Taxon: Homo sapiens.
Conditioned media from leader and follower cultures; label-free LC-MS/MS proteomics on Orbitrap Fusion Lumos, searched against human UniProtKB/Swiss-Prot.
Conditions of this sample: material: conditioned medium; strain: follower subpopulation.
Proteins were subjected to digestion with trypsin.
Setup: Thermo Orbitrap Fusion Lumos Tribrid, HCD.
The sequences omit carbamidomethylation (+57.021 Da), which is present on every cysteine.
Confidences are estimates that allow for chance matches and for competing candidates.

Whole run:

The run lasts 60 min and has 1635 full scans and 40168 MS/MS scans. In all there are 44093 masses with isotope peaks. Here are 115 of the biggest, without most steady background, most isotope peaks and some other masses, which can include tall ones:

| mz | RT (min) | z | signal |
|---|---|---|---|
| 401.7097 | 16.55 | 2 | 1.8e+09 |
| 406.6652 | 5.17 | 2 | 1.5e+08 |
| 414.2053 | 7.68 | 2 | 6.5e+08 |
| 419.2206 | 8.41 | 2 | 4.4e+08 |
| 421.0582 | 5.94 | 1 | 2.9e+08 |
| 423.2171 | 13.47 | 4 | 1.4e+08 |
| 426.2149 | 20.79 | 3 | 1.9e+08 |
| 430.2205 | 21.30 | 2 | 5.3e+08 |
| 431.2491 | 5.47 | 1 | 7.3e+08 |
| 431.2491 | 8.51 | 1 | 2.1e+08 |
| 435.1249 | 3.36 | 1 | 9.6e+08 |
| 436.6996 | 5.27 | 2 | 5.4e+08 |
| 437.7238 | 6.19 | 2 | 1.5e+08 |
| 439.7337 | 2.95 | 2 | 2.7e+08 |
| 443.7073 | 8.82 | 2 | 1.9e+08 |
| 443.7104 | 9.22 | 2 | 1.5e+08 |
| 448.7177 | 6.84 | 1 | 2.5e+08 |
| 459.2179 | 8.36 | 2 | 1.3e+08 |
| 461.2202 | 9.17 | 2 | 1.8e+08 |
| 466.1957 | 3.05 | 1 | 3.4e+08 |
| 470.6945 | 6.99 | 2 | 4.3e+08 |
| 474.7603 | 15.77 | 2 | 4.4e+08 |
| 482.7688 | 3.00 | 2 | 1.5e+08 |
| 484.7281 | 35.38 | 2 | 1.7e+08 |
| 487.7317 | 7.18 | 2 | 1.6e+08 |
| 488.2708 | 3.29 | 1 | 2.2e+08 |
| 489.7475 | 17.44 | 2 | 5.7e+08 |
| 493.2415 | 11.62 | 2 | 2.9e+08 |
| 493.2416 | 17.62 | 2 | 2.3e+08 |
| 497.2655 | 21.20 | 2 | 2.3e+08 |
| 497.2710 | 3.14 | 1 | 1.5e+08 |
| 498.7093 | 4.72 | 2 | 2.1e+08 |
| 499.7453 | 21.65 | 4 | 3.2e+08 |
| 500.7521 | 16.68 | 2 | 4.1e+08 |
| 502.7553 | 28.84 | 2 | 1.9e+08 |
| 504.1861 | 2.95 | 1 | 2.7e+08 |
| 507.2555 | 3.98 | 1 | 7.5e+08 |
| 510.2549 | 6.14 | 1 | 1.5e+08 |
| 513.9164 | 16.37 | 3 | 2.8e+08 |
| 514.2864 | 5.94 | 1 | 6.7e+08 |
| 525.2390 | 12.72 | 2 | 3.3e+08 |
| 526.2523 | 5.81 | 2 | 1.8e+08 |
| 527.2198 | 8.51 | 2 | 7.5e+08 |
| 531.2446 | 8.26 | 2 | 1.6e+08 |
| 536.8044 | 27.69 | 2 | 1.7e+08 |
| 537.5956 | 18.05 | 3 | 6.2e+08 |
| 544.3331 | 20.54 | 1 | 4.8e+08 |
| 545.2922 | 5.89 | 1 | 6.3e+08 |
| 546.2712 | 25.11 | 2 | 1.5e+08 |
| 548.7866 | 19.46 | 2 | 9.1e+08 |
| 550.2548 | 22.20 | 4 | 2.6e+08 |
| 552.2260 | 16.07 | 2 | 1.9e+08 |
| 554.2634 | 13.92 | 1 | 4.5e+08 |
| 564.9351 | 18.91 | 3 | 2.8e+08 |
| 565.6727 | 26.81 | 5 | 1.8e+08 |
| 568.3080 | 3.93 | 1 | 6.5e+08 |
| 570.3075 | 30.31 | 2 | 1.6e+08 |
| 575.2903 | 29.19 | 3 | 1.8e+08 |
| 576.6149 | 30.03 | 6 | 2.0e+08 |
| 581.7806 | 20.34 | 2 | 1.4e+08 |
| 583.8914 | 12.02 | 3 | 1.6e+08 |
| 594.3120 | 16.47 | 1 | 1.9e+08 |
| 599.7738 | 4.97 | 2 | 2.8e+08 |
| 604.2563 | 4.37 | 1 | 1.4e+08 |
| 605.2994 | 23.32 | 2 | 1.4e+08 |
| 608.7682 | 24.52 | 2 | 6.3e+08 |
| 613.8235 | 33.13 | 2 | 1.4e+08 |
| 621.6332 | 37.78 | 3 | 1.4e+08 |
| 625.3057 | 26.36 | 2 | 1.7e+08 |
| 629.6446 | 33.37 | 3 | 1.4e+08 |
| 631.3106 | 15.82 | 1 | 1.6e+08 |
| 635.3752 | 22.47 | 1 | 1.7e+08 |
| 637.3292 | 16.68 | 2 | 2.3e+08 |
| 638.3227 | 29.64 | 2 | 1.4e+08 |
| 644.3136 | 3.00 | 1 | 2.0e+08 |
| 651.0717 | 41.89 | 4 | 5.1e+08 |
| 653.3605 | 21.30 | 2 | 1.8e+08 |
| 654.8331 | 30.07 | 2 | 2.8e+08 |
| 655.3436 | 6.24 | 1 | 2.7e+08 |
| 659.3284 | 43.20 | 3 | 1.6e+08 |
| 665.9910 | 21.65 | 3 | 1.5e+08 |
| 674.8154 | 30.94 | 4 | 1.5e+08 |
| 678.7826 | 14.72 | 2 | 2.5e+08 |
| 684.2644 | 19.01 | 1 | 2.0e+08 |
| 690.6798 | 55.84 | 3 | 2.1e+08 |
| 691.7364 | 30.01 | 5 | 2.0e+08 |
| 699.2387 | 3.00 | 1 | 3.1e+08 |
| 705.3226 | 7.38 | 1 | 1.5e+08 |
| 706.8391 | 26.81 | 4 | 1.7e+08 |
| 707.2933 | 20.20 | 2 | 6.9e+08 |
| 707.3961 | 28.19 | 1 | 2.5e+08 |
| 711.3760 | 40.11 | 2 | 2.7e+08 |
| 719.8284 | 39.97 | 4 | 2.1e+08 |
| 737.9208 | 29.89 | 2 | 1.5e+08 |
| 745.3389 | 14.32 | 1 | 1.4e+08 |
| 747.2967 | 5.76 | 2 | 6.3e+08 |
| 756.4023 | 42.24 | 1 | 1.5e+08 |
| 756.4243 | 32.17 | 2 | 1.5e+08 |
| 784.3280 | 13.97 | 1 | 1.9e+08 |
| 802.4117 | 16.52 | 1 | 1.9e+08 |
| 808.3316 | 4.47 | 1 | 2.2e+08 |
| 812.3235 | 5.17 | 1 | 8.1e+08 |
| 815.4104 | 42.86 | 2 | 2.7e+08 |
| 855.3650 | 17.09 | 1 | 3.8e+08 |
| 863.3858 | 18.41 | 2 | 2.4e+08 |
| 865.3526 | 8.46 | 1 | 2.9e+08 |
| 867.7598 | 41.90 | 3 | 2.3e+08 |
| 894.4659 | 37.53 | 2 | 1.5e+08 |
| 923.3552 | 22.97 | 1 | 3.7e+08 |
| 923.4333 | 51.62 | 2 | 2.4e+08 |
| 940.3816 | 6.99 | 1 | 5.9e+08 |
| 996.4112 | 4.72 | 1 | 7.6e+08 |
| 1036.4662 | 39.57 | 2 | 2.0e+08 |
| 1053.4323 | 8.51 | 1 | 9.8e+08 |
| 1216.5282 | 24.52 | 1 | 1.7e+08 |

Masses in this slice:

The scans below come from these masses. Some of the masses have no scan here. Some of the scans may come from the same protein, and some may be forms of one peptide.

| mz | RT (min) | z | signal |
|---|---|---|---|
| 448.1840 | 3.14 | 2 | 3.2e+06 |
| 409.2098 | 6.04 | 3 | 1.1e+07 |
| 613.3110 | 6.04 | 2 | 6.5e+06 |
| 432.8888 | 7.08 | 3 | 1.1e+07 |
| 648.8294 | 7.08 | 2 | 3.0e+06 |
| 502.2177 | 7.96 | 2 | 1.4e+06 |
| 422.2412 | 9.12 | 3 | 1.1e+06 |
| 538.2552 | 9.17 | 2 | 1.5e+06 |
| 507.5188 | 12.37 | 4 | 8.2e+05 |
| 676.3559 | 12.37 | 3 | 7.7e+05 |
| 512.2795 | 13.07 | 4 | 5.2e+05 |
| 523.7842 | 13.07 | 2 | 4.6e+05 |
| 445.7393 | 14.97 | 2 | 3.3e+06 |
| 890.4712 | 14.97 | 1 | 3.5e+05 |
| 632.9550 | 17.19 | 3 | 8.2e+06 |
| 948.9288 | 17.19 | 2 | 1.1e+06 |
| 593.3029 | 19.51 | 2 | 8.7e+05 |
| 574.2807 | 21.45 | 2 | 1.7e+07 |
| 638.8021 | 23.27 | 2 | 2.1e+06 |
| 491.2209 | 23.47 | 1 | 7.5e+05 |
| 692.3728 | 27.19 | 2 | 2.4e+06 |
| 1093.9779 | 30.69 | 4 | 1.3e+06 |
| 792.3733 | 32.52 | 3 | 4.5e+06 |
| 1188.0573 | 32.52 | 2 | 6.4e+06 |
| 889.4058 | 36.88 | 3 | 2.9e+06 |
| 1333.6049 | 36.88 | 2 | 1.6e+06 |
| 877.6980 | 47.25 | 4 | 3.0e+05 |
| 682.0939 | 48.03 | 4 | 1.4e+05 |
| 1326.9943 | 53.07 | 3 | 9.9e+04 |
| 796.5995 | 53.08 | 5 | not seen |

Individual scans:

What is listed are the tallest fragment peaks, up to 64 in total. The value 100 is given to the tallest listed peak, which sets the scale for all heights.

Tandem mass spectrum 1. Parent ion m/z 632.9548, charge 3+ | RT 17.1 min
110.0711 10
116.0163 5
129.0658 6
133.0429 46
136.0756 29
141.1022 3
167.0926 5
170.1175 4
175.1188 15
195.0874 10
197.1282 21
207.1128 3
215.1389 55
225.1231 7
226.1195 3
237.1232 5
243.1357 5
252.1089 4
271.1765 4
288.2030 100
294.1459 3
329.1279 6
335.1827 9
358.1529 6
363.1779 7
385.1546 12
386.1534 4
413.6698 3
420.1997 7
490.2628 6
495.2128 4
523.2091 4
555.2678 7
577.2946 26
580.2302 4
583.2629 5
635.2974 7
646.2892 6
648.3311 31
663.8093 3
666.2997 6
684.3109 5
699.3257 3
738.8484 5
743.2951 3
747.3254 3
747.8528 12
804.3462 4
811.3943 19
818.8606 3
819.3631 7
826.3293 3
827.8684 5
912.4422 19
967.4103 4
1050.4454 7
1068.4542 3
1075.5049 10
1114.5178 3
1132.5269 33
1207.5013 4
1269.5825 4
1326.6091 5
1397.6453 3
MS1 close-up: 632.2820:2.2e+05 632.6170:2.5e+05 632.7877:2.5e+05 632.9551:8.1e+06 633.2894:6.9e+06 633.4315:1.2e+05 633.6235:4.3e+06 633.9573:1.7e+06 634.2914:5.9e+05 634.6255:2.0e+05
Assignments: y1 +R at 175.1188, y2 +I at 288.2030, y4 +SD at 490.2628, y5 +S at 577.2946, y6 +A at 648.3311, y7 +Y at 811.3943, y8 +T at 912.4422, y9 +Y at 1075.5049, y10 +G at 1132.5269, y11 +H at 1269.5825, y11^2 at 635.2974, y12 +G at 1326.6091, y12^2 at 663.8093, y13 +A at 1397.6453, y13^2 at 699.3257, y14^2 +P at 747.8528, y15^2 +C at 827.8684, b2 +EI at 243.1357, y2-NH3 at 271.1765, y4-NH3^2 at 237.1232, y10-H2O at 1114.5178, y14-H2O^2 at 738.8484, y15-H2O^2 at 818.8606, b2-H2O at 225.1231, b3-H2O at 385.1546, b7-H2O at 747.3254, b8-H2O at 804.3462, b9-H2O at 967.4103, b10-H2O at 1068.4542, a2 at 215.1389, internal AG at 129.0658, internal GH-CO at 167.0926, internal GH at 195.0874, internal PAG at 226.1195, internal GHG at 252.1089, internal CPA at 329.1279, internal HGY at 358.1529, internal PAGH at 363.1779, internal PAGHG at 420.1997, internal PAGHGY at 583.2629, immonium H at 110.0711, immonium C(cam) at 133.0429, immonium Y at 136.0756
Best match: EICPAGHGYTYASSDIR
Chance of being right: 99%

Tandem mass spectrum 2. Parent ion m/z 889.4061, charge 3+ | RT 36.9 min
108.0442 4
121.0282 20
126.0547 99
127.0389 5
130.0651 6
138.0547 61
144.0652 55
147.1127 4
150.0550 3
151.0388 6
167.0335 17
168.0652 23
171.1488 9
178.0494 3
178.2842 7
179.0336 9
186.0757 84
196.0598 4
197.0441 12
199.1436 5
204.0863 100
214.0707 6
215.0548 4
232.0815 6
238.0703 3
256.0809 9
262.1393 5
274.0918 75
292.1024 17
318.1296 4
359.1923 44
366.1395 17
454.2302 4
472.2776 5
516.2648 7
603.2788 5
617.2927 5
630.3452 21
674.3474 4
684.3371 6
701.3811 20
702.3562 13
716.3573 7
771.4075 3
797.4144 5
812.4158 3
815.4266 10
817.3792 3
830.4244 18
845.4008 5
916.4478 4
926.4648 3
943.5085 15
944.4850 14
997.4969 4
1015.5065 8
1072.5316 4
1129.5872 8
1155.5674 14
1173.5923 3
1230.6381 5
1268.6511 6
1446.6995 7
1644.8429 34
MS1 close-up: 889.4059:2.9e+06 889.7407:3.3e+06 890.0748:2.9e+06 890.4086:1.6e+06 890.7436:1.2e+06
Assignments: y1 +K at 147.1127, y2 +D at 262.1393, y3 +P at 359.1923, y4 +I at 472.2776, y6 +GT at 630.3452, y7 +A at 701.3811, y8 +E at 830.4244, y9 +L at 943.5085, y10 +W at 1129.5872, y11 +T at 1230.6381, y13 +TD at 1446.6995, b2 +VV at 199.1436, b5 +TDT at 516.2648, b7 +WL at 815.4266, b9 +EA at 1015.5065, b10 +G at 1072.5316, y8-H2O at 812.4158, b6-H2O at 684.3371, b7-H2O at 797.4144, b8-H2O at 926.4648, b9-H2O at 997.4969, b11-H2O at 1155.5674, b12-H2O at 1268.6511, a2 at 171.1488, HexNAc fragment at 138.0547, HexNAc fragment at 144.0652, HexNAc-2H2O at 168.0652, HexNAc-H2O at 186.0757, HexNAc at 204.0863, NeuAc-H2O at 274.0918, NeuAc at 292.1024, HexHexNAc at 366.1395, Y0 at 1644.8429, internal TDT at 318.1296
Best match: VVTDTWLEAGTIPDK with O-linked sugar of composition HexNAc2Hex2NeuAc1 (+1021.360 Da); the site is not settled
Chance of being right: 90%

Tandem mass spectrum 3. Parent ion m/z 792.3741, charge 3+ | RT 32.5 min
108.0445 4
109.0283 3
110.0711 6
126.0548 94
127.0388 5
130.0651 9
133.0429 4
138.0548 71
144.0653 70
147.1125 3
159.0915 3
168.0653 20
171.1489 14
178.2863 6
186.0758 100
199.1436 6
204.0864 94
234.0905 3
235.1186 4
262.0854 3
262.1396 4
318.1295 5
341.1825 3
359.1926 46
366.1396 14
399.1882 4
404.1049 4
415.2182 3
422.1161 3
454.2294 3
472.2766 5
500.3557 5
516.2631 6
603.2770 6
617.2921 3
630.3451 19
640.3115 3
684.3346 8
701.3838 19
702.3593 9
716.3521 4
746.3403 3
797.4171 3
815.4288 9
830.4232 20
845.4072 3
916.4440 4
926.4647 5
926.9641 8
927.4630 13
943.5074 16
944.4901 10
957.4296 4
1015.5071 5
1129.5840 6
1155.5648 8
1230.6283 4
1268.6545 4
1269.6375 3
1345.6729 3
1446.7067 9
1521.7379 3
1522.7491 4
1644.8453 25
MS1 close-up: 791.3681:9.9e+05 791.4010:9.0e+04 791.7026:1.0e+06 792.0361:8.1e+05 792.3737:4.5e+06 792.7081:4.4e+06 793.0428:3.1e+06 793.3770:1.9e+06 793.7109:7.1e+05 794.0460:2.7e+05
Assignments: y1 +K at 147.1125, y2 +D at 262.1396, y3 +P at 359.1926, y4 +I at 472.2766, y6 +GT at 630.3451, y7 +A at 701.3838, y8 +E at 830.4232, y9 +L at 943.5074, y10 +W at 1129.5840, y11 +T at 1230.6283, y12 +D at 1345.6729, y13 +T at 1446.7067, b2 +VV at 199.1436, b4 +TD at 415.2182, b5 +T at 516.2631, b7 +WL at 815.4288, b9 +EA at 1015.5071, y3-H2O at 341.1825, b6-H2O at 684.3346, b7-H2O at 797.4171, b8-H2O at 926.4647, b11-H2O at 1155.5648, b12-H2O at 1268.6545, a2 at 171.1489, HexNAc fragment at 138.0548, HexNAc fragment at 144.0653, HexNAc-2H2O at 168.0653, HexNAc-H2O at 186.0758, HexNAc at 204.0864, HexHexNAc at 366.1396, Y0 at 1644.8453, internal TDT at 318.1295, immonium W at 159.0915
Best match: VVTDTWLEAGTIPDK, carrying O-linked sugar of composition HexNAc2Hex2 (+730.264 Da) at an undetermined site
Chance of being right: 90%

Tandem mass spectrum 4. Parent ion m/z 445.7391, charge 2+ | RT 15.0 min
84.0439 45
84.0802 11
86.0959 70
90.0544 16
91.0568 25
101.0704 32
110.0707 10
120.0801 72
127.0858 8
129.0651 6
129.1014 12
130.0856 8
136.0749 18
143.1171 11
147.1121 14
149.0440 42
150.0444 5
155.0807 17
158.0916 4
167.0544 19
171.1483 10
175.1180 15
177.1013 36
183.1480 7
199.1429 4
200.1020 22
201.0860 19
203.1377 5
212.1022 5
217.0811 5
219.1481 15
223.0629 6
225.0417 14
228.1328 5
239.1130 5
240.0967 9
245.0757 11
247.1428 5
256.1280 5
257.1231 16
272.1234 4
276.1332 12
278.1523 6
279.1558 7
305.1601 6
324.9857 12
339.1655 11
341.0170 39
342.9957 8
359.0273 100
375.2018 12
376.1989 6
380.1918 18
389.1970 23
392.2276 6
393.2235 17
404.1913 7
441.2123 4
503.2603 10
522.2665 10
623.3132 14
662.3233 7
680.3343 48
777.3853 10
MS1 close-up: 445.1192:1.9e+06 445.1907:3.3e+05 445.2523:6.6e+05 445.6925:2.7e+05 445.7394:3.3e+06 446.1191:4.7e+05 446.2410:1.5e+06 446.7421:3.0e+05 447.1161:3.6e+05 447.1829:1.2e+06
Assignments: y1 +R at 175.1180, y3 +AF at 393.2235, y4 +E at 522.2665, y5 +T at 623.3132, y6 +G at 680.3343, y7 +P at 777.3853, y7^2 at 389.1970, y1-NH3 at 158.0916, y2-NH3 at 305.1601, y3-NH3 at 376.1989, y6-H2O at 662.3233, y7-H2O^2 at 380.1918, a2 at 183.1480, internal PGT at 256.1280, immonium E-H2O at 84.0439, immonium L/I at 86.0959, immonium F at 120.0801
Best match: LPGTEAFR
Chance of being right: 99%

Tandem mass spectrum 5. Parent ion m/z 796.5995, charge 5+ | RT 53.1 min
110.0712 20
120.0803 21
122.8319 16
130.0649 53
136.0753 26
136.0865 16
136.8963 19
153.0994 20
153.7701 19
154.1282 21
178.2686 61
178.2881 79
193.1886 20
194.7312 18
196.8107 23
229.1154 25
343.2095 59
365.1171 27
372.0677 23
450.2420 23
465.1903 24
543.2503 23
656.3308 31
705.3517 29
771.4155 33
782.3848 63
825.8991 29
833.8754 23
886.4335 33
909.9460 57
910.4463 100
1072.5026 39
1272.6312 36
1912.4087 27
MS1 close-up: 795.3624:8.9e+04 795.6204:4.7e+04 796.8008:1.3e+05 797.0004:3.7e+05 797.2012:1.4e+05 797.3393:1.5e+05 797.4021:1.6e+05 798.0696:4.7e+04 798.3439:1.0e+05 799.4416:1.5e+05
Assignments: y3 +PAR at 343.2095, y7 at 771.4155, y8 +D at 886.4335, y9 +W at 1072.5026, y11 +SL at 1272.6312, y12^2 +H at 705.3517, y14^2 +PG at 782.3848, y15^2 +S at 825.8991, y17^2 +PA at 909.9460, b6 at 543.2503, b7 +L at 656.3308, immonium H at 110.0712, y17^2 iso1 at 910.4463
Best match: GGVEEALVENSVETRPPPWLPASPGHSLWDSNNIPAR
Chance of being right: 90%

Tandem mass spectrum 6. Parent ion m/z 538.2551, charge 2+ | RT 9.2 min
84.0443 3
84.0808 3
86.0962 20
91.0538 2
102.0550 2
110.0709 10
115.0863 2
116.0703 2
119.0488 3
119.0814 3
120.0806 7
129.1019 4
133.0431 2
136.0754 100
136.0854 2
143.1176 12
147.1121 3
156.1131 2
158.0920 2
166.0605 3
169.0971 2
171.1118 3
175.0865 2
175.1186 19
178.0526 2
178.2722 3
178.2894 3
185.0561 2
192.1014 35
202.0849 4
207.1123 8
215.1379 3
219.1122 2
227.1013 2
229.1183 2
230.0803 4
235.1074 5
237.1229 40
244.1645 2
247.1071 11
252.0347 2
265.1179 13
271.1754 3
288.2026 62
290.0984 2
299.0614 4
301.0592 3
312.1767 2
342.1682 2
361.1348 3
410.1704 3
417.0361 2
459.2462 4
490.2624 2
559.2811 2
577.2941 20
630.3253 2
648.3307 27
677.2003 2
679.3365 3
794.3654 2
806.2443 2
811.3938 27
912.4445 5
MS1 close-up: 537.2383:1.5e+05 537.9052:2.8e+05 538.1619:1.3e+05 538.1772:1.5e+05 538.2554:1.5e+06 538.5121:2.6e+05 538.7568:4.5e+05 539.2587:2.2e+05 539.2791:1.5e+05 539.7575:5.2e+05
Against scan 1, this peptide measures about 821.35 Da lighter. The peaks in common include scan 1's y1, y2, y4, y5, y6, y7 and y8.
Assignments: y1 +R at 175.1186, y2 +I at 288.2026, y4 +SD at 490.2624, y5 +S at 577.2941, y6 +A at 648.3307, y7 +Y at 811.3938, y8 +T at 912.4445, b2 +YT at 265.1179, y1-NH3 at 158.0920, y2-NH3 at 271.1754, y5-H2O at 559.2811, y6-H2O at 630.3253, y7-NH3 at 794.3654, b2-H2O at 247.1071, b3-H2O at 410.1704, a2 at 237.1229, internal YA-CO at 207.1123, internal DI at 229.1183, internal YA at 235.1074, internal SSD at 290.0984, internal ASSD at 361.1348, immonium L/I at 86.0962, immonium Y at 136.0754
Best match: YTYASSDIR
Chance of being right: 99%

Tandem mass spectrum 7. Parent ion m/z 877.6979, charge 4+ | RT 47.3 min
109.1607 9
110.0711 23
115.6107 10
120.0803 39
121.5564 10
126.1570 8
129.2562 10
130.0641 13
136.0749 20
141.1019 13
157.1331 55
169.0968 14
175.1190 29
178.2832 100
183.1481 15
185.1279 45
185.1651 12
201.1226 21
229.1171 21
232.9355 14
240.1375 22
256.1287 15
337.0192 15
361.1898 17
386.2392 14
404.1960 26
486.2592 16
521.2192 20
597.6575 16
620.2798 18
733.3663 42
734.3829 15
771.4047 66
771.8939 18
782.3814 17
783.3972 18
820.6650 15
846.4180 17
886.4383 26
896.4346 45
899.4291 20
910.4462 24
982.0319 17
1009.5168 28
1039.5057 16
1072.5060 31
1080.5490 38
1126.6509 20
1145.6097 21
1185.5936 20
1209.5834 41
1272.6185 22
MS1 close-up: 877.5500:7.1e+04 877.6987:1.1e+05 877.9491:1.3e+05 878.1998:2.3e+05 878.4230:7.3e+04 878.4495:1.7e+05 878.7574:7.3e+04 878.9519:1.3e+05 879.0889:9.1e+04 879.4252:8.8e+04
Relative to scan 5, the neutral mass is about 471.20 Da lighter. Shared peaks include scan 5's y7, y8, y9, y11 and y14^2. Moved by the same mass: that scan's b7 to 185.1279 (b2 here).
Assignments: y1 +R at 175.1190, y7 at 771.4047, y8 +D at 886.4383, y9 +W at 1072.5060, y10 +L at 1185.5936, y11 +S at 1272.6185, y14^2 +PGH at 782.3814, b2 +AL at 185.1279, a2 at 157.1331, internal PAS at 256.1287, immonium H at 110.0711
Best match: ALVENSVETRPPPWLPASPGHSLWDSNNIPAR
Chance of being right: 90%

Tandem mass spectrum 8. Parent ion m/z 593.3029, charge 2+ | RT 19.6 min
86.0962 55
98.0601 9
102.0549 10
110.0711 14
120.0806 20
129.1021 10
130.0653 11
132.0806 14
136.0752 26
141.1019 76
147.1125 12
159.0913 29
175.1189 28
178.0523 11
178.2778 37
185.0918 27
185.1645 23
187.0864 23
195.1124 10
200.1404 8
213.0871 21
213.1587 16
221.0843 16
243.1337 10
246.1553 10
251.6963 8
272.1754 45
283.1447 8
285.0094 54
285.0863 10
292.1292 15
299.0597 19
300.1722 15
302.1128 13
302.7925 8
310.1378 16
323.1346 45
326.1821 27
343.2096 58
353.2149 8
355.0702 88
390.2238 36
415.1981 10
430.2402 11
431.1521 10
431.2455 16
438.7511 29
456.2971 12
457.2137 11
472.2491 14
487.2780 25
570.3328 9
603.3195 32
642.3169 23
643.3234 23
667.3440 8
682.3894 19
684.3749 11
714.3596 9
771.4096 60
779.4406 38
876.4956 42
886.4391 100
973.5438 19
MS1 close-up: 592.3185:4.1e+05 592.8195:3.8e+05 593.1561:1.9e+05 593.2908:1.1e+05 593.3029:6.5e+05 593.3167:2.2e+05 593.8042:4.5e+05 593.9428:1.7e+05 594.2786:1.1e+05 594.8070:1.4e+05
Compared with scan 7, this peptide measures about 2322.17 Da lighter. The peaks in common include that scan's y1, y7 and y8.
Assignments: y1 +R at 175.1189, y2 +A at 246.1553, y3 +P at 343.2096, y4 +I at 456.2971, y5 +N at 570.3328, y6 +N at 684.3749, y7 +S at 771.4096, y8 +D at 886.4391, b2 +LW at 300.1722, b3 +D at 415.1981, y3-NH3 at 326.1821, y6-NH3 at 667.3440, a2 at 272.1754, internal DSNN at 431.1521, immonium L/I at 86.0962, immonium W at 159.0913
Best match: LWDSNNIPAR
Chance of being right: 99%

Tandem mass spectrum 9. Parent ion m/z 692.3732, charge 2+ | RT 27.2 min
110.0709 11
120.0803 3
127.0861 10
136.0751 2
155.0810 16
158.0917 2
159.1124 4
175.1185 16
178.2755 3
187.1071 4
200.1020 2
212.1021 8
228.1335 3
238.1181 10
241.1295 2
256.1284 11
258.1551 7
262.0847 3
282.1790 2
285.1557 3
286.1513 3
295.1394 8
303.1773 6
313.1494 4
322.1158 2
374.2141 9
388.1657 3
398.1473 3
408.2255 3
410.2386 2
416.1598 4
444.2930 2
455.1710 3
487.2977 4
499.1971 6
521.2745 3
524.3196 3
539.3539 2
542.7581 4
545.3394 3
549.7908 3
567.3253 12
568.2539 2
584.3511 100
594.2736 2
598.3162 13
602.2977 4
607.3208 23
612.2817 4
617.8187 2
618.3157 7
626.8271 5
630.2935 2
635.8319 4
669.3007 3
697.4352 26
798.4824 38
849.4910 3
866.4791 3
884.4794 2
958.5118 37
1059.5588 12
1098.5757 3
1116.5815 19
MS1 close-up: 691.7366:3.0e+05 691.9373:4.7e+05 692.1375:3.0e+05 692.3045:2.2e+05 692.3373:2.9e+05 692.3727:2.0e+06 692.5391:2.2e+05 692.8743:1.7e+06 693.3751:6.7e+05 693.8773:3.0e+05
Assignments: y1 +R at 175.1185, y2 +Q at 303.1773, y3 +A at 374.2141, y4 +L at 487.2977, y5 +P at 584.3511, y6 +L at 697.4352, y7 +T at 798.4824, y8 +C at 958.5118, y9 +T at 1059.5588, y10 +G at 1116.5815, y11^2 +P at 607.3208, y12^2 +G at 635.8319, y1-NH3 at 158.0917, y2-NH3 at 286.1513, y5-NH3 at 567.3253, y9-H2O^2 at 521.2745, y10-H2O at 1098.5757, y10-H2O^2 at 549.7908, y11-H2O^2 at 598.3162, y12-H2O^2 at 626.8271, b5-H2O at 408.2255, b6-H2O at 568.2539, b7-H2O at 669.3007, internal GP-CO at 127.0861, internal GP at 155.0810, internal AQ at 200.1020, internal GPG at 212.1021, internal PGT-H2O at 238.1181, internal PGT at 256.1284, internal TC at 262.0847, internal PLA at 282.1790, internal GPGT at 313.1494, internal PLAQ at 410.2386, internal PGTC at 416.1598, internal PGTCTL at 630.2935
Best match: LGPGTCTLPLAQR
Chance of being right: 99%

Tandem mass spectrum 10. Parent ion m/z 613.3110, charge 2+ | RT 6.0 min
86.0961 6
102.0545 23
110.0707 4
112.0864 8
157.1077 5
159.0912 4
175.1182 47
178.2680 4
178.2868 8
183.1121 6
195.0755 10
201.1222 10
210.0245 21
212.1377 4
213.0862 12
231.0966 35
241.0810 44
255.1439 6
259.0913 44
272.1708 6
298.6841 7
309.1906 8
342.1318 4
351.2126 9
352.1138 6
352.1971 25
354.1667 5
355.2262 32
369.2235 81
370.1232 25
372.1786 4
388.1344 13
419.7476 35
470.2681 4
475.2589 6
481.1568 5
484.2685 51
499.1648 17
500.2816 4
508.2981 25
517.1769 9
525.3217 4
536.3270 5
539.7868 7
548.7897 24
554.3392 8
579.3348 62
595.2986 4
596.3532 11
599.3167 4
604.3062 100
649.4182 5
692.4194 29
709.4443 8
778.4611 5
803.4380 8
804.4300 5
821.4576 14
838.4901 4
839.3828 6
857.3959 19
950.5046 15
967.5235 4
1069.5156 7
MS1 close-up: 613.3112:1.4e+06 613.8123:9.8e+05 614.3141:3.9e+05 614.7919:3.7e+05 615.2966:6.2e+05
Assignments: y1 +R at 175.1182, y2 +P at 272.1708, y3 +P at 369.2235, y4 +R at 525.3217, y5^2 +A at 298.6841, y6 +L at 709.4443, y6^2 at 355.2262, y7 +E at 838.4901, y7^2 at 419.7476, y8 +E at 967.5235, y8^2 at 484.2685, y9^2 +E at 548.7897, b2 +EE at 259.0913, b3 +E at 388.1344, b4 +E at 517.1769, b7 +LAR at 857.3959, y1-H2O at 157.1077, y2-NH3 at 255.1439, y3-H2O at 351.2126, y3-NH3 at 352.1971, y4-NH3 at 508.2981, y5-NH3 at 579.3348, y6-NH3 at 692.4194, y7-NH3 at 821.4576, y8-NH3 at 950.5046, y8-H2O^2 at 475.2589, y9-H2O^2 at 539.7868, b2-H2O at 241.0810, b3-H2O at 370.1232, b4-H2O at 499.1648, b7-H2O at 839.3828, a1 at 102.0545, a2 at 231.0966, prec-H2O^2 at 604.3062, internal EEL-H2O at 354.1667, internal EEL at 372.1786, internal ELAR at 470.2681, immonium L/I at 86.0961, immonium R-NH3 at 112.0864
Best match: EEEELARPPR
Chance of being right: 99%

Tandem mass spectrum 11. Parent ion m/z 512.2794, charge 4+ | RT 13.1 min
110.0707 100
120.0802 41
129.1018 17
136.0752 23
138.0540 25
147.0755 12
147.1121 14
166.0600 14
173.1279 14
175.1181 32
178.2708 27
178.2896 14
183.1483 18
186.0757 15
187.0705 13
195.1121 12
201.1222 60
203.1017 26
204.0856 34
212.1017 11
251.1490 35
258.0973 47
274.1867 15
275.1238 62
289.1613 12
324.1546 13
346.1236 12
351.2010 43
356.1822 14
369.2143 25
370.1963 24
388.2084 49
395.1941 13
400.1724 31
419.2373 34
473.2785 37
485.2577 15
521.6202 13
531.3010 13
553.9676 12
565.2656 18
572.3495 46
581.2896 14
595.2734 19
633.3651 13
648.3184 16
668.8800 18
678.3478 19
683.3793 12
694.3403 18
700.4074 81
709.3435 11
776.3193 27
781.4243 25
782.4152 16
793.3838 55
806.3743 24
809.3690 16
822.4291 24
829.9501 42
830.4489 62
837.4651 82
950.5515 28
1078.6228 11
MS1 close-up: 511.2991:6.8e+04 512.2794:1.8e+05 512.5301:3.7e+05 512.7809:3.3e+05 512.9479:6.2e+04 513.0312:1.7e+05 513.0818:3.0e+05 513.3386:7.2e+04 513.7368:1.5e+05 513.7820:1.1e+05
Assignments: y1 +R at 175.1181, y2 +V at 274.1867, y4 +AQ at 473.2785, y5 +V at 572.3495, y6 +Q at 700.4074, y7 +H at 837.4651, y7^2 at 419.2373, y8 +I at 950.5515, y14^2 at 781.4243, y15^2 +P at 829.9501, b2 +IH at 251.1490, b3 +H at 388.2084, b4 +P at 485.2577, b6^2 +PE at 356.1822, y6-NH3 at 683.3793, b3-H2O at 370.1963, internal PPE at 324.1546, internal PPEA at 395.1941, internal PPEASV at 581.2896, immonium H at 110.0707, y15^2 iso1 at 830.4489
Best match: IHHPPEASVQIHQVAQVR
Chance of being right: 99%

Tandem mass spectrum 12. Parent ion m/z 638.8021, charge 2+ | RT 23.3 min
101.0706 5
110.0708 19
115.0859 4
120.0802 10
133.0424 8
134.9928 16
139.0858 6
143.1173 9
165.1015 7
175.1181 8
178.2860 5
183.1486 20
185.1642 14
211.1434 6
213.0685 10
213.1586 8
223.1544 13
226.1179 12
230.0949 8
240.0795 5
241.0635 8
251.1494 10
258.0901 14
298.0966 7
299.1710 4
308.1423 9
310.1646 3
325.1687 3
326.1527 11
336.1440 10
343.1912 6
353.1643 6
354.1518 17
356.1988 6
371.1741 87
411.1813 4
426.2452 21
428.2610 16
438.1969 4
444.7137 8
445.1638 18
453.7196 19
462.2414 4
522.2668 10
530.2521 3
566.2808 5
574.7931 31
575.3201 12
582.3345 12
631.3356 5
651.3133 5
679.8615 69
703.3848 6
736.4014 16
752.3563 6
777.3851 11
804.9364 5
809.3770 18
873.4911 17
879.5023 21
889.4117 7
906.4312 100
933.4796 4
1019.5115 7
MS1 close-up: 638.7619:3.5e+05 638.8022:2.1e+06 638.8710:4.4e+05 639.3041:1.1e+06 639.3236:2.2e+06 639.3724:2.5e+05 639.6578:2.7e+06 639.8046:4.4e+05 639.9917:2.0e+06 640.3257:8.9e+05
Assignments: y4 at 522.2668, y5 +E at 651.3133, y6 +T at 752.3563, y7 +G at 809.3770, y8 +P at 906.4312, y8^2 at 453.7196, y9 +L at 1019.5115, b2 +CP at 258.0901, b3 +L at 371.1741, y8-NH3 at 889.4117, y8-H2O^2 at 444.7137, b2-H2O at 240.0795, b3-H2O at 353.1643, a1 at 133.0424, a2 at 230.0949, immonium F at 120.0802
Best match: CPLPGTEAFRE
Chance of being right: 99%

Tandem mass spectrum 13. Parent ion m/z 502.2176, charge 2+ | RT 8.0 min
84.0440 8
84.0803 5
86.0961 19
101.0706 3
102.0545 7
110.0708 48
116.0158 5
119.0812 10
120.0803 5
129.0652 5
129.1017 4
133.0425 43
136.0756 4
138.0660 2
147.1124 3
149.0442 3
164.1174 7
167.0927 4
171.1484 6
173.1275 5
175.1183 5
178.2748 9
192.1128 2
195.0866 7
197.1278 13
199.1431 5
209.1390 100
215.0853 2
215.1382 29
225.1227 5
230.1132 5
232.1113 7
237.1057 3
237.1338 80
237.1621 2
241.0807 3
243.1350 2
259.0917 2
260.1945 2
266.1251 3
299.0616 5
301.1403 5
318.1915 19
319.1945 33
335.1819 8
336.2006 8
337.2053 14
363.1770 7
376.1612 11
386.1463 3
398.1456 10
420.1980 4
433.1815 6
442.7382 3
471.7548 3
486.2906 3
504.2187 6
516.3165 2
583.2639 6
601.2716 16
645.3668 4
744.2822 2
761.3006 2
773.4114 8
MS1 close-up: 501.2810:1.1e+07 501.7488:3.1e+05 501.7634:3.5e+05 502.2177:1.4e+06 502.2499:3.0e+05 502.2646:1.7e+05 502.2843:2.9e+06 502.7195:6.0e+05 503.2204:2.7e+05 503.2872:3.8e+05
Compared with scan 1, the neutral mass is about 893.42 Da lighter. Shared peaks include scan 1's b2. Shifted by that mass, divided by the ion's charge: that scan's y11 to 376.1612 (y3 here), y12 to 433.1815 (y4 here), y13 to 504.2187 (y5 here), y14^2 to 301.1403 (y6^2 here).
Assignments: y3 +HGY at 376.1612, y4 +G at 433.1815, y5 +A at 504.2187, y6 +P at 601.2716, y6^2 at 301.1403, y7 +C at 761.3006, b2 +EI at 243.1350, b2-H2O at 225.1227, a1 at 102.0545, a2 at 215.1382, internal AGH at 266.1251, internal PAGH at 363.1770, internal CPAG at 386.1463, internal PAGHG at 420.1980, immonium E-H2O at 84.0440, immonium L/I at 86.0961, immonium H at 110.0708, immonium C(cam) at 133.0425, immonium Y at 136.0756
Best match: EICPAGHGY
Chance of being right: 85%
Next best: anything else, 15%

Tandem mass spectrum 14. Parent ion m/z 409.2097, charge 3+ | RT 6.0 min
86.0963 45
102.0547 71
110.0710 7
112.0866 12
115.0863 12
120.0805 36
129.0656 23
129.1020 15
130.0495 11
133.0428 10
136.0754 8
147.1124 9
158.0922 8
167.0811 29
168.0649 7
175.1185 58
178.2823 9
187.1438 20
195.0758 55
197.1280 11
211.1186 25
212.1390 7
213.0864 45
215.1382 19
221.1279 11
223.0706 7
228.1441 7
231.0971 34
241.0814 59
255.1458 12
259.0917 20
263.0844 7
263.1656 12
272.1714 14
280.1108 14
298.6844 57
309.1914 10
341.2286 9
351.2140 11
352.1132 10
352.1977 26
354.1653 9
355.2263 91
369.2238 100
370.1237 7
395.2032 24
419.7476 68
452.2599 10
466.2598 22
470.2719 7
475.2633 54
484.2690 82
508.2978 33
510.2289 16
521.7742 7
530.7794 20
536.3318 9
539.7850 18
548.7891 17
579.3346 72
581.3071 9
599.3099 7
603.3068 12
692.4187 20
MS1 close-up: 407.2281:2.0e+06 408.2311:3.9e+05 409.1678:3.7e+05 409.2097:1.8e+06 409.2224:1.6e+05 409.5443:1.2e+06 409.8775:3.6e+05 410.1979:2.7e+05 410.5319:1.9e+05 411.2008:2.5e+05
Same neutral mass as scan 10, in a different charge state and at about the same time. Recurring here: scan 10's y1, y2, y3, y5^2, y6^2, y7^2, y8^2 and y9^2.
Assignments: y1 +R at 175.1185, y2 +P at 272.1714, y3 +P at 369.2238, y4^2 +R at 263.1656, y5^2 +A at 298.6844, y6^2 +L at 355.2263, y7^2 +E at 419.7476, y8^2 +E at 484.2690, y9^2 +E at 548.7891, b2 +EE at 259.0917, y1-NH3 at 158.0922, y2-NH3 at 255.1458, y3-H2O at 351.2140, y3-NH3 at 352.1977, y4-NH3 at 508.2978, y5-NH3 at 579.3346, y6-NH3 at 692.4187, y8-H2O^2 at 475.2633, y9-H2O^2 at 539.7850, b2-H2O at 241.0814, b3-H2O at 370.1237, a1 at 102.0547, a2 at 231.0971, internal AR at 228.1441, internal LAR at 341.2286, internal ELAR at 470.2719, immonium L/I at 86.0963, immonium R-NH3 at 112.0866
Best match: EEEELARPPR
Chance of being right: 99%

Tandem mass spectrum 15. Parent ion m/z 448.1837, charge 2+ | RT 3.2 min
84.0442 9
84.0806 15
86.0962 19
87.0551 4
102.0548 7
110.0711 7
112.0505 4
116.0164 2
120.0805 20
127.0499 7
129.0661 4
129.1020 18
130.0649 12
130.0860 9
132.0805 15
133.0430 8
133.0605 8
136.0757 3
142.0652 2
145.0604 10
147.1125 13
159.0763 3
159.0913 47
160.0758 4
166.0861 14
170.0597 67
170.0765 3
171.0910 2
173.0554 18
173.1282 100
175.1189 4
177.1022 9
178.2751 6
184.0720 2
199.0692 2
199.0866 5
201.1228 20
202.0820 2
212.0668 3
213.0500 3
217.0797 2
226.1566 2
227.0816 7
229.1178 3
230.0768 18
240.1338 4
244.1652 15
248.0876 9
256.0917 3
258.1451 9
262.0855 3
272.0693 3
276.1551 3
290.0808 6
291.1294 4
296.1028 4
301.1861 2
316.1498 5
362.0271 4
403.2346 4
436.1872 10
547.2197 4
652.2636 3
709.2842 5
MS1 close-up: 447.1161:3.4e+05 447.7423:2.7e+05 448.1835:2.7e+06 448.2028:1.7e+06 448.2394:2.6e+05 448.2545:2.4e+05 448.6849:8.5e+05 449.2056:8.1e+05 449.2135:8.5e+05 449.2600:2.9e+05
Assignments: y1 +K at 147.1125, y2 +E at 276.1551, y3 +C at 436.1872, y5 +SE at 652.2636, y6 +G at 709.2842, y1-H2O at 129.1020, y1-NH3 at 130.0860, y2-H2O at 258.1451, y4-H2O at 547.2197, immonium E-H2O at 84.0442, immonium K-NH3 at 84.0806, immonium E at 102.0548, immonium C(cam) at 133.0430, immonium W at 159.0913
Best match: WGSECEK
Chance of being right: 85%
Next best: anything else, 15%

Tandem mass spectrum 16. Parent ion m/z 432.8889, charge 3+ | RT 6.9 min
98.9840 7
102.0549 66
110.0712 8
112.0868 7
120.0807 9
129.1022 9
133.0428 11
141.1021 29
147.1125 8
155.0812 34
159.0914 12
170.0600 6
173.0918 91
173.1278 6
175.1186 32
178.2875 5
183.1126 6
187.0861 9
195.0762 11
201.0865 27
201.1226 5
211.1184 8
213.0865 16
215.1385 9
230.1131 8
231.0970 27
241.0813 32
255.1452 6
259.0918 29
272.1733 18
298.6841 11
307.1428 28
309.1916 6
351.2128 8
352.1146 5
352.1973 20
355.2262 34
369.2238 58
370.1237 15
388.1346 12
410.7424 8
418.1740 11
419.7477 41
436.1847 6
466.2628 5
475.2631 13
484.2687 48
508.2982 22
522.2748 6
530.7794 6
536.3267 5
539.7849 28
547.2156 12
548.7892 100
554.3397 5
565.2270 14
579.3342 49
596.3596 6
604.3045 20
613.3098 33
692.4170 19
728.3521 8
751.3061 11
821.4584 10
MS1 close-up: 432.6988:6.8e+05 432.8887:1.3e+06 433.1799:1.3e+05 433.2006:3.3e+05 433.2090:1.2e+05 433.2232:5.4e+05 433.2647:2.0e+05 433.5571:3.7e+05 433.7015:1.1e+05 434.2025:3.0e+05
Relative to scan 10, this peptide measures about 71.04 Da heavier. Recurring here: scan 10's y1, y2, y3, y5^2, y6^2, y7^2, y8^2 and y9^2. Shifted by that mass: scan 10's y4 to 596.3596 (y5 here).
Assignments: y1 +R at 175.1186, y2 +P at 272.1733, y3 +P at 369.2238, y5 +AR at 596.3596, y5^2 at 298.6841, y6^2 +L at 355.2262, y7^2 +E at 419.7477, y8^2 +E at 484.2687, y9^2 +E at 548.7892, y10^2 +E at 613.3098, b2 +AE at 201.0865, y2-NH3 at 255.1452, y3-H2O at 351.2128, y3-NH3 at 352.1973, y4-NH3 at 508.2982, y5-NH3 at 579.3342, y6-NH3 at 692.4170, y7-NH3 at 821.4584, y7-H2O^2 at 410.7424, y8-H2O^2 at 475.2631, y9-H2O^2 at 539.7849, y10-H2O^2 at 604.3045, a2 at 173.0918, internal EE-CO at 231.0970, internal EE-H2O at 241.0813, internal EE at 259.0918, internal EEE-H2O at 370.1237, internal EEE at 388.1346, immonium E at 102.0549, immonium R-NH3 at 112.0868
Best match: AEEEELARPPR
Chance of being right: 99%

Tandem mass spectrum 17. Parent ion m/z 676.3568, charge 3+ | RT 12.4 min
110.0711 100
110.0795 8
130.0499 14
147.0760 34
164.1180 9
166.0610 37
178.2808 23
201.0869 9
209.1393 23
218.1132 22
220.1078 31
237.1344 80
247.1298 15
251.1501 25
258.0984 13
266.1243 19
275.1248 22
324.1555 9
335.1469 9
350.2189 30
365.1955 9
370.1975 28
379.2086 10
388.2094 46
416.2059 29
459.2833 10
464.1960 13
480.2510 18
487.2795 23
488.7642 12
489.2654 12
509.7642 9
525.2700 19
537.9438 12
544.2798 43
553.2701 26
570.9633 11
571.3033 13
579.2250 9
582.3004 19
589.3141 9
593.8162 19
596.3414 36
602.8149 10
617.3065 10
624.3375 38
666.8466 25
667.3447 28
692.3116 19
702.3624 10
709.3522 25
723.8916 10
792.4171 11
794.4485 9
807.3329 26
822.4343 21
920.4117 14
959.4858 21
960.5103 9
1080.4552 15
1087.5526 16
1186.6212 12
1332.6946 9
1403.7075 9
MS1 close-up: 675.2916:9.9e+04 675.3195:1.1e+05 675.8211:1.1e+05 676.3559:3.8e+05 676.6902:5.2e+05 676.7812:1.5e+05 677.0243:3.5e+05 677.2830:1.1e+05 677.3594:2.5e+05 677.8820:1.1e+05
Assignments: y1 +Q at 147.0760, y2 +A at 218.1132, y5 +HQV at 582.3004, y13 at 1403.7075, y13^2 at 702.3624, b2 +VH at 237.1344, b3 +I at 350.2189, b4 +H at 487.2795, b5 +H at 624.3375, b9^2 at 509.7642, b11^2 +SV at 602.8149, b12 +Q at 1332.6946, b12^2 at 666.8466, y1-NH3 at 130.0499, y2-NH3 at 201.0869, b10-H2O at 1087.5526, b10-H2O^2 at 544.2798, b11-H2O at 1186.6212, b11-H2O^2 at 593.8162, a2 at 209.1393, a4 at 459.2833, a5 at 596.3414, internal HH-CO at 247.1298, internal HI at 251.1501, internal HQ at 266.1243, internal HH at 275.1248, internal PPE at 324.1555, internal HQV at 365.1955, internal QIH at 379.2086, internal HIH at 388.2094, internal HIHH at 525.2700, immonium H at 110.0711, b12^2 iso1 at 667.3447
Best match: VHIHHPPEASVQIHQVAQ
Chance of being right: 99%

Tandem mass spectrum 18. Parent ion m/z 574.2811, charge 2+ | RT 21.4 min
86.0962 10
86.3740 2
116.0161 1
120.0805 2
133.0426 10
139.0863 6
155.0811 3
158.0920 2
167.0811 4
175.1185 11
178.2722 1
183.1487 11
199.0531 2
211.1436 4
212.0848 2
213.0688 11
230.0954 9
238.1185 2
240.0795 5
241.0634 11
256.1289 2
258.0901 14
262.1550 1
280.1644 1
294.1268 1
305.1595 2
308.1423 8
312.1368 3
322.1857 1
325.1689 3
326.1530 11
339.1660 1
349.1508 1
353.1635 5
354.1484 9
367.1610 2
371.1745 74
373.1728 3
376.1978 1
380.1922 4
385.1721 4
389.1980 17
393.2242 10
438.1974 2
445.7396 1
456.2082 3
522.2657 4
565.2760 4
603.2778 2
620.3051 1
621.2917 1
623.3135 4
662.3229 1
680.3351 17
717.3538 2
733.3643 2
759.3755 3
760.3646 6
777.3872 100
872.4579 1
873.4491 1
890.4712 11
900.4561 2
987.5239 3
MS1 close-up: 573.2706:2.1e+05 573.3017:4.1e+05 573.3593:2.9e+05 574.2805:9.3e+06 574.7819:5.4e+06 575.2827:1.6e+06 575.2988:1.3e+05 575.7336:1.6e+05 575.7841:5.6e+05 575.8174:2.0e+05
Compared with scan 12, the neutral mass is about 129.04 Da lighter. Recurring here: that scan's b2 and b3. Moved by the same mass: scan 12's y4 to 393.2242 (y3 here), y5 to 522.2657 (y4 here), y6 to 623.3135 (y5 here), y7 to 680.3351 (y6 here), y8 to 777.3872 (y7 here).
Assignments: y1 +R at 175.1185, y2 +F at 322.1857, y3 +A at 393.2242, y4 +E at 522.2657, y5 +T at 623.3135, y6 +G at 680.3351, y7 +P at 777.3872, y7^2 at 389.1980, y8 +L at 890.4712, y8^2 at 445.7396, y9 +P at 987.5239, b2 +CP at 258.0901, b3 +L at 371.1745, y1-NH3 at 158.0920, y2-NH3 at 305.1595, y3-NH3 at 376.1978, y6-H2O at 662.3229, y7-H2O at 759.3755, y7-NH3 at 760.3646, y7-H2O^2 at 380.1922, y8-H2O at 872.4579, y8-NH3 at 873.4491, b2-H2O at 240.0795, b3-H2O at 353.1635, a1 at 133.0426, a2 at 230.0954, prec-H2O^2 at 565.2760, internal PG at 155.0811, internal PL-CO at 183.1487, internal PL at 211.1436, internal PGT-H2O at 238.1185, internal PGT at 256.1289, internal PGTE at 385.1721, internal PGTEA at 456.2082, internal PGTEAF at 603.2778, immonium L/I at 86.0962, immonium F at 120.0805
Best match: CPLPGTEAFR
Chance of being right: 99%

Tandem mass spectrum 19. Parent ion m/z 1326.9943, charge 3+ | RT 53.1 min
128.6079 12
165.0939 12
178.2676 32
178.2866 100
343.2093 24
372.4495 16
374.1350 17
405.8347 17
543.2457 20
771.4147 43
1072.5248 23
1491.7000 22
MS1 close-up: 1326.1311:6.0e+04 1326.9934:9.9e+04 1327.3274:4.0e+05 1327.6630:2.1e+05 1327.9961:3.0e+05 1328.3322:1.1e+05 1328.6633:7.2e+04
Same neutral mass as scan 5, at another charge and at about the same time. Shared peaks include scan 5's b6, y3, y7 and y9.
Assignments: y3 +PAR at 343.2093, y7 at 771.4147, y9 +WD at 1072.5248, b6 at 543.2457
Best match: GGVEEALVENSVETRPPPWLPASPGHSLWDSNNIPAR
Chance of being right: 60%
Next best: anything else, 40%

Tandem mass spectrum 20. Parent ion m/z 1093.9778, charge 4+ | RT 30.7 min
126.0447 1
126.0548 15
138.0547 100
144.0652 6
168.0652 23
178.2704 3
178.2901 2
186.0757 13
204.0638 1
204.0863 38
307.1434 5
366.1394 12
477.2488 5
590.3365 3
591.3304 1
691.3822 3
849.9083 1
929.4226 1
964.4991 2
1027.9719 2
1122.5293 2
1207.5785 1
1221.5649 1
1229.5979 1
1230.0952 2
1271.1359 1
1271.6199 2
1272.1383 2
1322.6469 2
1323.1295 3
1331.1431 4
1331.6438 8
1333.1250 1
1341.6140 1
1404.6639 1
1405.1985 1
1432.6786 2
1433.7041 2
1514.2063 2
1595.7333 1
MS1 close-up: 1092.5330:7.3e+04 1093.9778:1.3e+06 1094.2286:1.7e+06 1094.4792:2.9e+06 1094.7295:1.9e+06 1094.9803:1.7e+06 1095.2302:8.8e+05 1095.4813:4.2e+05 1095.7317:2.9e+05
Assignments: y2 +CK at 307.1434, y4 +GL at 477.2488, y5 +L at 590.3365, y6 +T at 691.3822, y8 +CL at 964.4991, y10 +NE at 1207.5785, HexNAc fragment at 138.0547, HexNAc fragment at 144.0652, HexNAc-2H2O at 168.0652, HexNAc-H2O at 186.0757, HexNAc at 204.0863, HexHexNAc at 366.1394, Y0^2 at 1229.5979, Y1^2 at 1331.1431, Y2^2 at 1432.6786, Y0^2 iso1 at 1230.0952, Y1^2 iso1 at 1331.6438
Best match: RLNLTHCQDINECLTLGLCK carrying about 1915 Da of N-glycan of unsettled composition
Chance of being right: 90%

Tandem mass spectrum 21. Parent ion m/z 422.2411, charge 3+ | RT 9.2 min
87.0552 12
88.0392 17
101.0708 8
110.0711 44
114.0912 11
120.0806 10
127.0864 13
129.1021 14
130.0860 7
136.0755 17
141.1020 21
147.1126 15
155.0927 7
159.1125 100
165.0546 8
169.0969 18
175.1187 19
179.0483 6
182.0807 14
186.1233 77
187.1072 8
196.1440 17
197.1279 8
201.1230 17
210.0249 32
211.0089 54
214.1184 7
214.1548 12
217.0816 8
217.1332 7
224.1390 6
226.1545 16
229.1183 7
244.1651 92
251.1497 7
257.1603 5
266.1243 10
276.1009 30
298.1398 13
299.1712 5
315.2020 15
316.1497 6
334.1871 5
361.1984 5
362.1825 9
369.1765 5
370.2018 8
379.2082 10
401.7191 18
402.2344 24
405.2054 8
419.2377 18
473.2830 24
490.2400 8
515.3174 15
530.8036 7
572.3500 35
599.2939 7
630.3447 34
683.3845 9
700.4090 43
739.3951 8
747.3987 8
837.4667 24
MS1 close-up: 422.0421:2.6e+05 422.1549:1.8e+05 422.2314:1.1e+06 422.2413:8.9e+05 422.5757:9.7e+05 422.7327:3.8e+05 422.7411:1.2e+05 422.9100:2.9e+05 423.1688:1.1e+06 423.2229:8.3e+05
Against scan 11, the neutral mass is about 781.39 Da lighter. Recurring here: that scan's y1, y4, y5, y6, y7 and y7^2.
Assignments: y1 +R at 175.1187, y4 +AQV at 473.2830, y5 +V at 572.3500, y6 +Q at 700.4090, y7 +H at 837.4667, y7^2 at 419.2377, b2 +SV at 187.1072, y2-NH3 at 257.1603, y6-NH3 at 683.3845, b2-H2O at 169.0969, b3-NH3 at 298.1398, a2 at 159.1125, internal QVA at 299.1712, internal QIH at 379.2082, immonium Q at 101.0708, immonium H at 110.0711
Best match: SVQIHQVAQVR
Chance of being right: 99%

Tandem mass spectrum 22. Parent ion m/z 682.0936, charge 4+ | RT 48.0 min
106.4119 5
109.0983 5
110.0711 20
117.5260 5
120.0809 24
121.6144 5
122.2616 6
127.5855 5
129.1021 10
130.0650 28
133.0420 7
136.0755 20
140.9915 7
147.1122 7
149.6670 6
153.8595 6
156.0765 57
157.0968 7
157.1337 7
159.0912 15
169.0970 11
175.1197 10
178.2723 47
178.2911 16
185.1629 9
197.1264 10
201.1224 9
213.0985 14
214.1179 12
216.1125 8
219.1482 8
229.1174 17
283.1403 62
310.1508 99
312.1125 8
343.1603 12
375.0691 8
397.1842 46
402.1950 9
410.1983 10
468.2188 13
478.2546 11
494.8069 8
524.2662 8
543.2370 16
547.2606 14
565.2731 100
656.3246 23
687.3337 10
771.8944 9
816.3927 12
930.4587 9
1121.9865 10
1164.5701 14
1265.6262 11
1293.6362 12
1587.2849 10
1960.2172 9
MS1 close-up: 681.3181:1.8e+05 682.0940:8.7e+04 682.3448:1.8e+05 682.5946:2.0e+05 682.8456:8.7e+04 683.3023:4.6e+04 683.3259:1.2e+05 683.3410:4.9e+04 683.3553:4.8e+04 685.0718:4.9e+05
Against scan 5, the neutral mass is about 1253.62 Da lighter. Shared peaks include scan 5's b6 and b7. Moved by the same mass, divided by the ion's charge: that scan's y17^2 to 283.1403 (y6^2 here).
Assignments: y1 +H at 156.0765, y2 +G at 213.0985, y3 +P at 310.1508, y4 +S at 397.1842, y5 +A at 468.2188, y6 +P at 565.2731, y6^2 at 283.1403, b3 +GGV at 214.1179, b4 +E at 343.1603, b6 +EA at 543.2370, b7 +L at 656.3246, y6-H2O at 547.2606, internal GV-CO at 129.1021, internal GV at 157.0968, internal PA at 169.0970, internal VE-CO at 201.1224, internal VE at 229.1174, immonium H at 110.0711, immonium W at 159.0912
Best match: GGVEEALVENSVETRPPPWLPASPGH
Chance of being right: 90%

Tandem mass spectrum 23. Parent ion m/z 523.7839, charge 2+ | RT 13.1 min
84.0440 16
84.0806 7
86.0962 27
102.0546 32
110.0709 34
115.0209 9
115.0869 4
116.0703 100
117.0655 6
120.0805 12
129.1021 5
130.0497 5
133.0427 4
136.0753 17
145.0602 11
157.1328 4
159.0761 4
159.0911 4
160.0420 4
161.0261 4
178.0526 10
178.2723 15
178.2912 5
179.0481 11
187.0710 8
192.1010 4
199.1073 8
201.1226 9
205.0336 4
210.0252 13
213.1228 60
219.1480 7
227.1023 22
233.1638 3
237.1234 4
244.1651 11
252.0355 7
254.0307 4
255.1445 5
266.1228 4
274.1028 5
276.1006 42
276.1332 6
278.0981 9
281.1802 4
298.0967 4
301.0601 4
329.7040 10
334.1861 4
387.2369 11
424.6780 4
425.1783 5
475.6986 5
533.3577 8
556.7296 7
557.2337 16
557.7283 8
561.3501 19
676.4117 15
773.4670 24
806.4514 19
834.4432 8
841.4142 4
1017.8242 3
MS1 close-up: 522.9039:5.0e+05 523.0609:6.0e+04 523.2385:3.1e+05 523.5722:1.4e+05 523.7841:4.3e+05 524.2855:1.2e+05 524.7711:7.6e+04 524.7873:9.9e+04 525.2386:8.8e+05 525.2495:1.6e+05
Assignments: y1 +P at 116.0703, y2 +P at 213.1228, y6 at 676.4117, y7 +P at 773.4670, y7^2 at 387.2369, b2 +SG at 145.0602, b3 +E at 274.1028, b8 at 834.4432, a2 at 117.0655, a8 at 806.4514, internal PPRPL at 561.3501, immonium E-H2O at 84.0440, immonium L/I at 86.0962, immonium E at 102.0546
Best match: SGEPPRPLPP
Chance of being right: 98%

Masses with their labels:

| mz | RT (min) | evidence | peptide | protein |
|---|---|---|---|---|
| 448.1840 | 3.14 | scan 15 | WGSECEK | LTBP2 |
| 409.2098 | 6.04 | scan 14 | EEEELARPPR | LTBP2 |
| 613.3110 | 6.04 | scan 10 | EEEELARPPR | LTBP2 |
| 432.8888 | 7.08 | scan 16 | AEEEELARPPR | LTBP2 |
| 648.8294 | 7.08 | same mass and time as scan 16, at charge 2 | AEEEELARPPR | LTBP2 |
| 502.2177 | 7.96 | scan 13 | EICPAGHGY | LTBP2 |
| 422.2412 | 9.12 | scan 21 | SVQIHQVAQVR | LTBP2 |
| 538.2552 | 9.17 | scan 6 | YTYASSDIR | LTBP2 |
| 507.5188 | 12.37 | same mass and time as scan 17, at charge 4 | VHIHHPPEASVQIHQVAQ | LTBP2 |
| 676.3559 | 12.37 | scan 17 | VHIHHPPEASVQIHQVAQ | LTBP2 |
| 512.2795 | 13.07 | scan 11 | IHHPPEASVQIHQVAQVR | LTBP2 |
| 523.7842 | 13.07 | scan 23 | SGEPPRPLPP | LTBP2 |
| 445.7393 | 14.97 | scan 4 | LPGTEAFR | LTBP2 |
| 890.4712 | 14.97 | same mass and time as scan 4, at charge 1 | LPGTEAFR | LTBP2 |
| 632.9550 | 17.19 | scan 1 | EICPAGHGYTYASSDIR | LTBP2 |
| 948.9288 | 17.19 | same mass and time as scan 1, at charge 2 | EICPAGHGYTYASSDIR | LTBP2 |
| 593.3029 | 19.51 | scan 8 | LWDSNNIPAR | LTBP2 |
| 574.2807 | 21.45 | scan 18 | CPLPGTEAFR | LTBP2 |
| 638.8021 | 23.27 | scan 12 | CPLPGTEAFRE | LTBP2 |
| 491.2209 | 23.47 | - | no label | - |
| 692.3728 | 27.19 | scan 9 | LGPGTCTLPLAQR | LTBP2 |
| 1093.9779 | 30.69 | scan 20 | RLNLTHCQDINECLTLGLCK plus an N-glycan near 1915 Da; its composition is open | LTBP2 |
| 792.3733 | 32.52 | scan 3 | VVTDTWLEAGTIPDK with O-linked sugar of composition HexNAc2Hex2 (+730.264 Da) (unlocalised) | LTBP2 |
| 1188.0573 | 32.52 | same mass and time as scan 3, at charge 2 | VVTDTWLEAGTIPDK with O-linked sugar of composition HexNAc2Hex2 (+730.264 Da) (unlocalised) | LTBP2 |
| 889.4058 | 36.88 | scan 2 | VVTDTWLEAGTIPDK with O-linked sugar of composition HexNAc2Hex2NeuAc1 (+1021.360 Da); the site is not settled | LTBP2 |
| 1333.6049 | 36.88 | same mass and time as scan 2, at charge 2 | VVTDTWLEAGTIPDK with O-linked sugar of composition HexNAc2Hex2NeuAc1 (+1021.360 Da); the site is not settled | LTBP2 |
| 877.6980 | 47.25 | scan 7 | ALVENSVETRPPPWLPASPGHSLWDSNNIPAR | LTBP2 |
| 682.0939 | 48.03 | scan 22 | GGVEEALVENSVETRPPPWLPASPGH | LTBP2 |
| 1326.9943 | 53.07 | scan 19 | GGVEEALVENSVETRPPPWLPASPGHSLWDSNNIPAR (uncertain) | LTBP2, if the peptide is right |
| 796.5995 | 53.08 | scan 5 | GGVEEALVENSVETRPPPWLPASPGHSLWDSNNIPAR | LTBP2 |

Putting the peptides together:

- Scans 1, 2, 3, 4, 5, 6, 7, 8, 9, 10, 11, 12, 13, 14, 15, 16, 17, 18, 20, 21, 22 and 23: 20 peptides of Latent-transforming growth factor beta-binding protein 2 (LTBP2, Q14767). These scans cover residues 476-542, 614-633, 678-690, 705-738, 744-754 and 775-789 of its 1821 residues. Scan 19 may belong here too.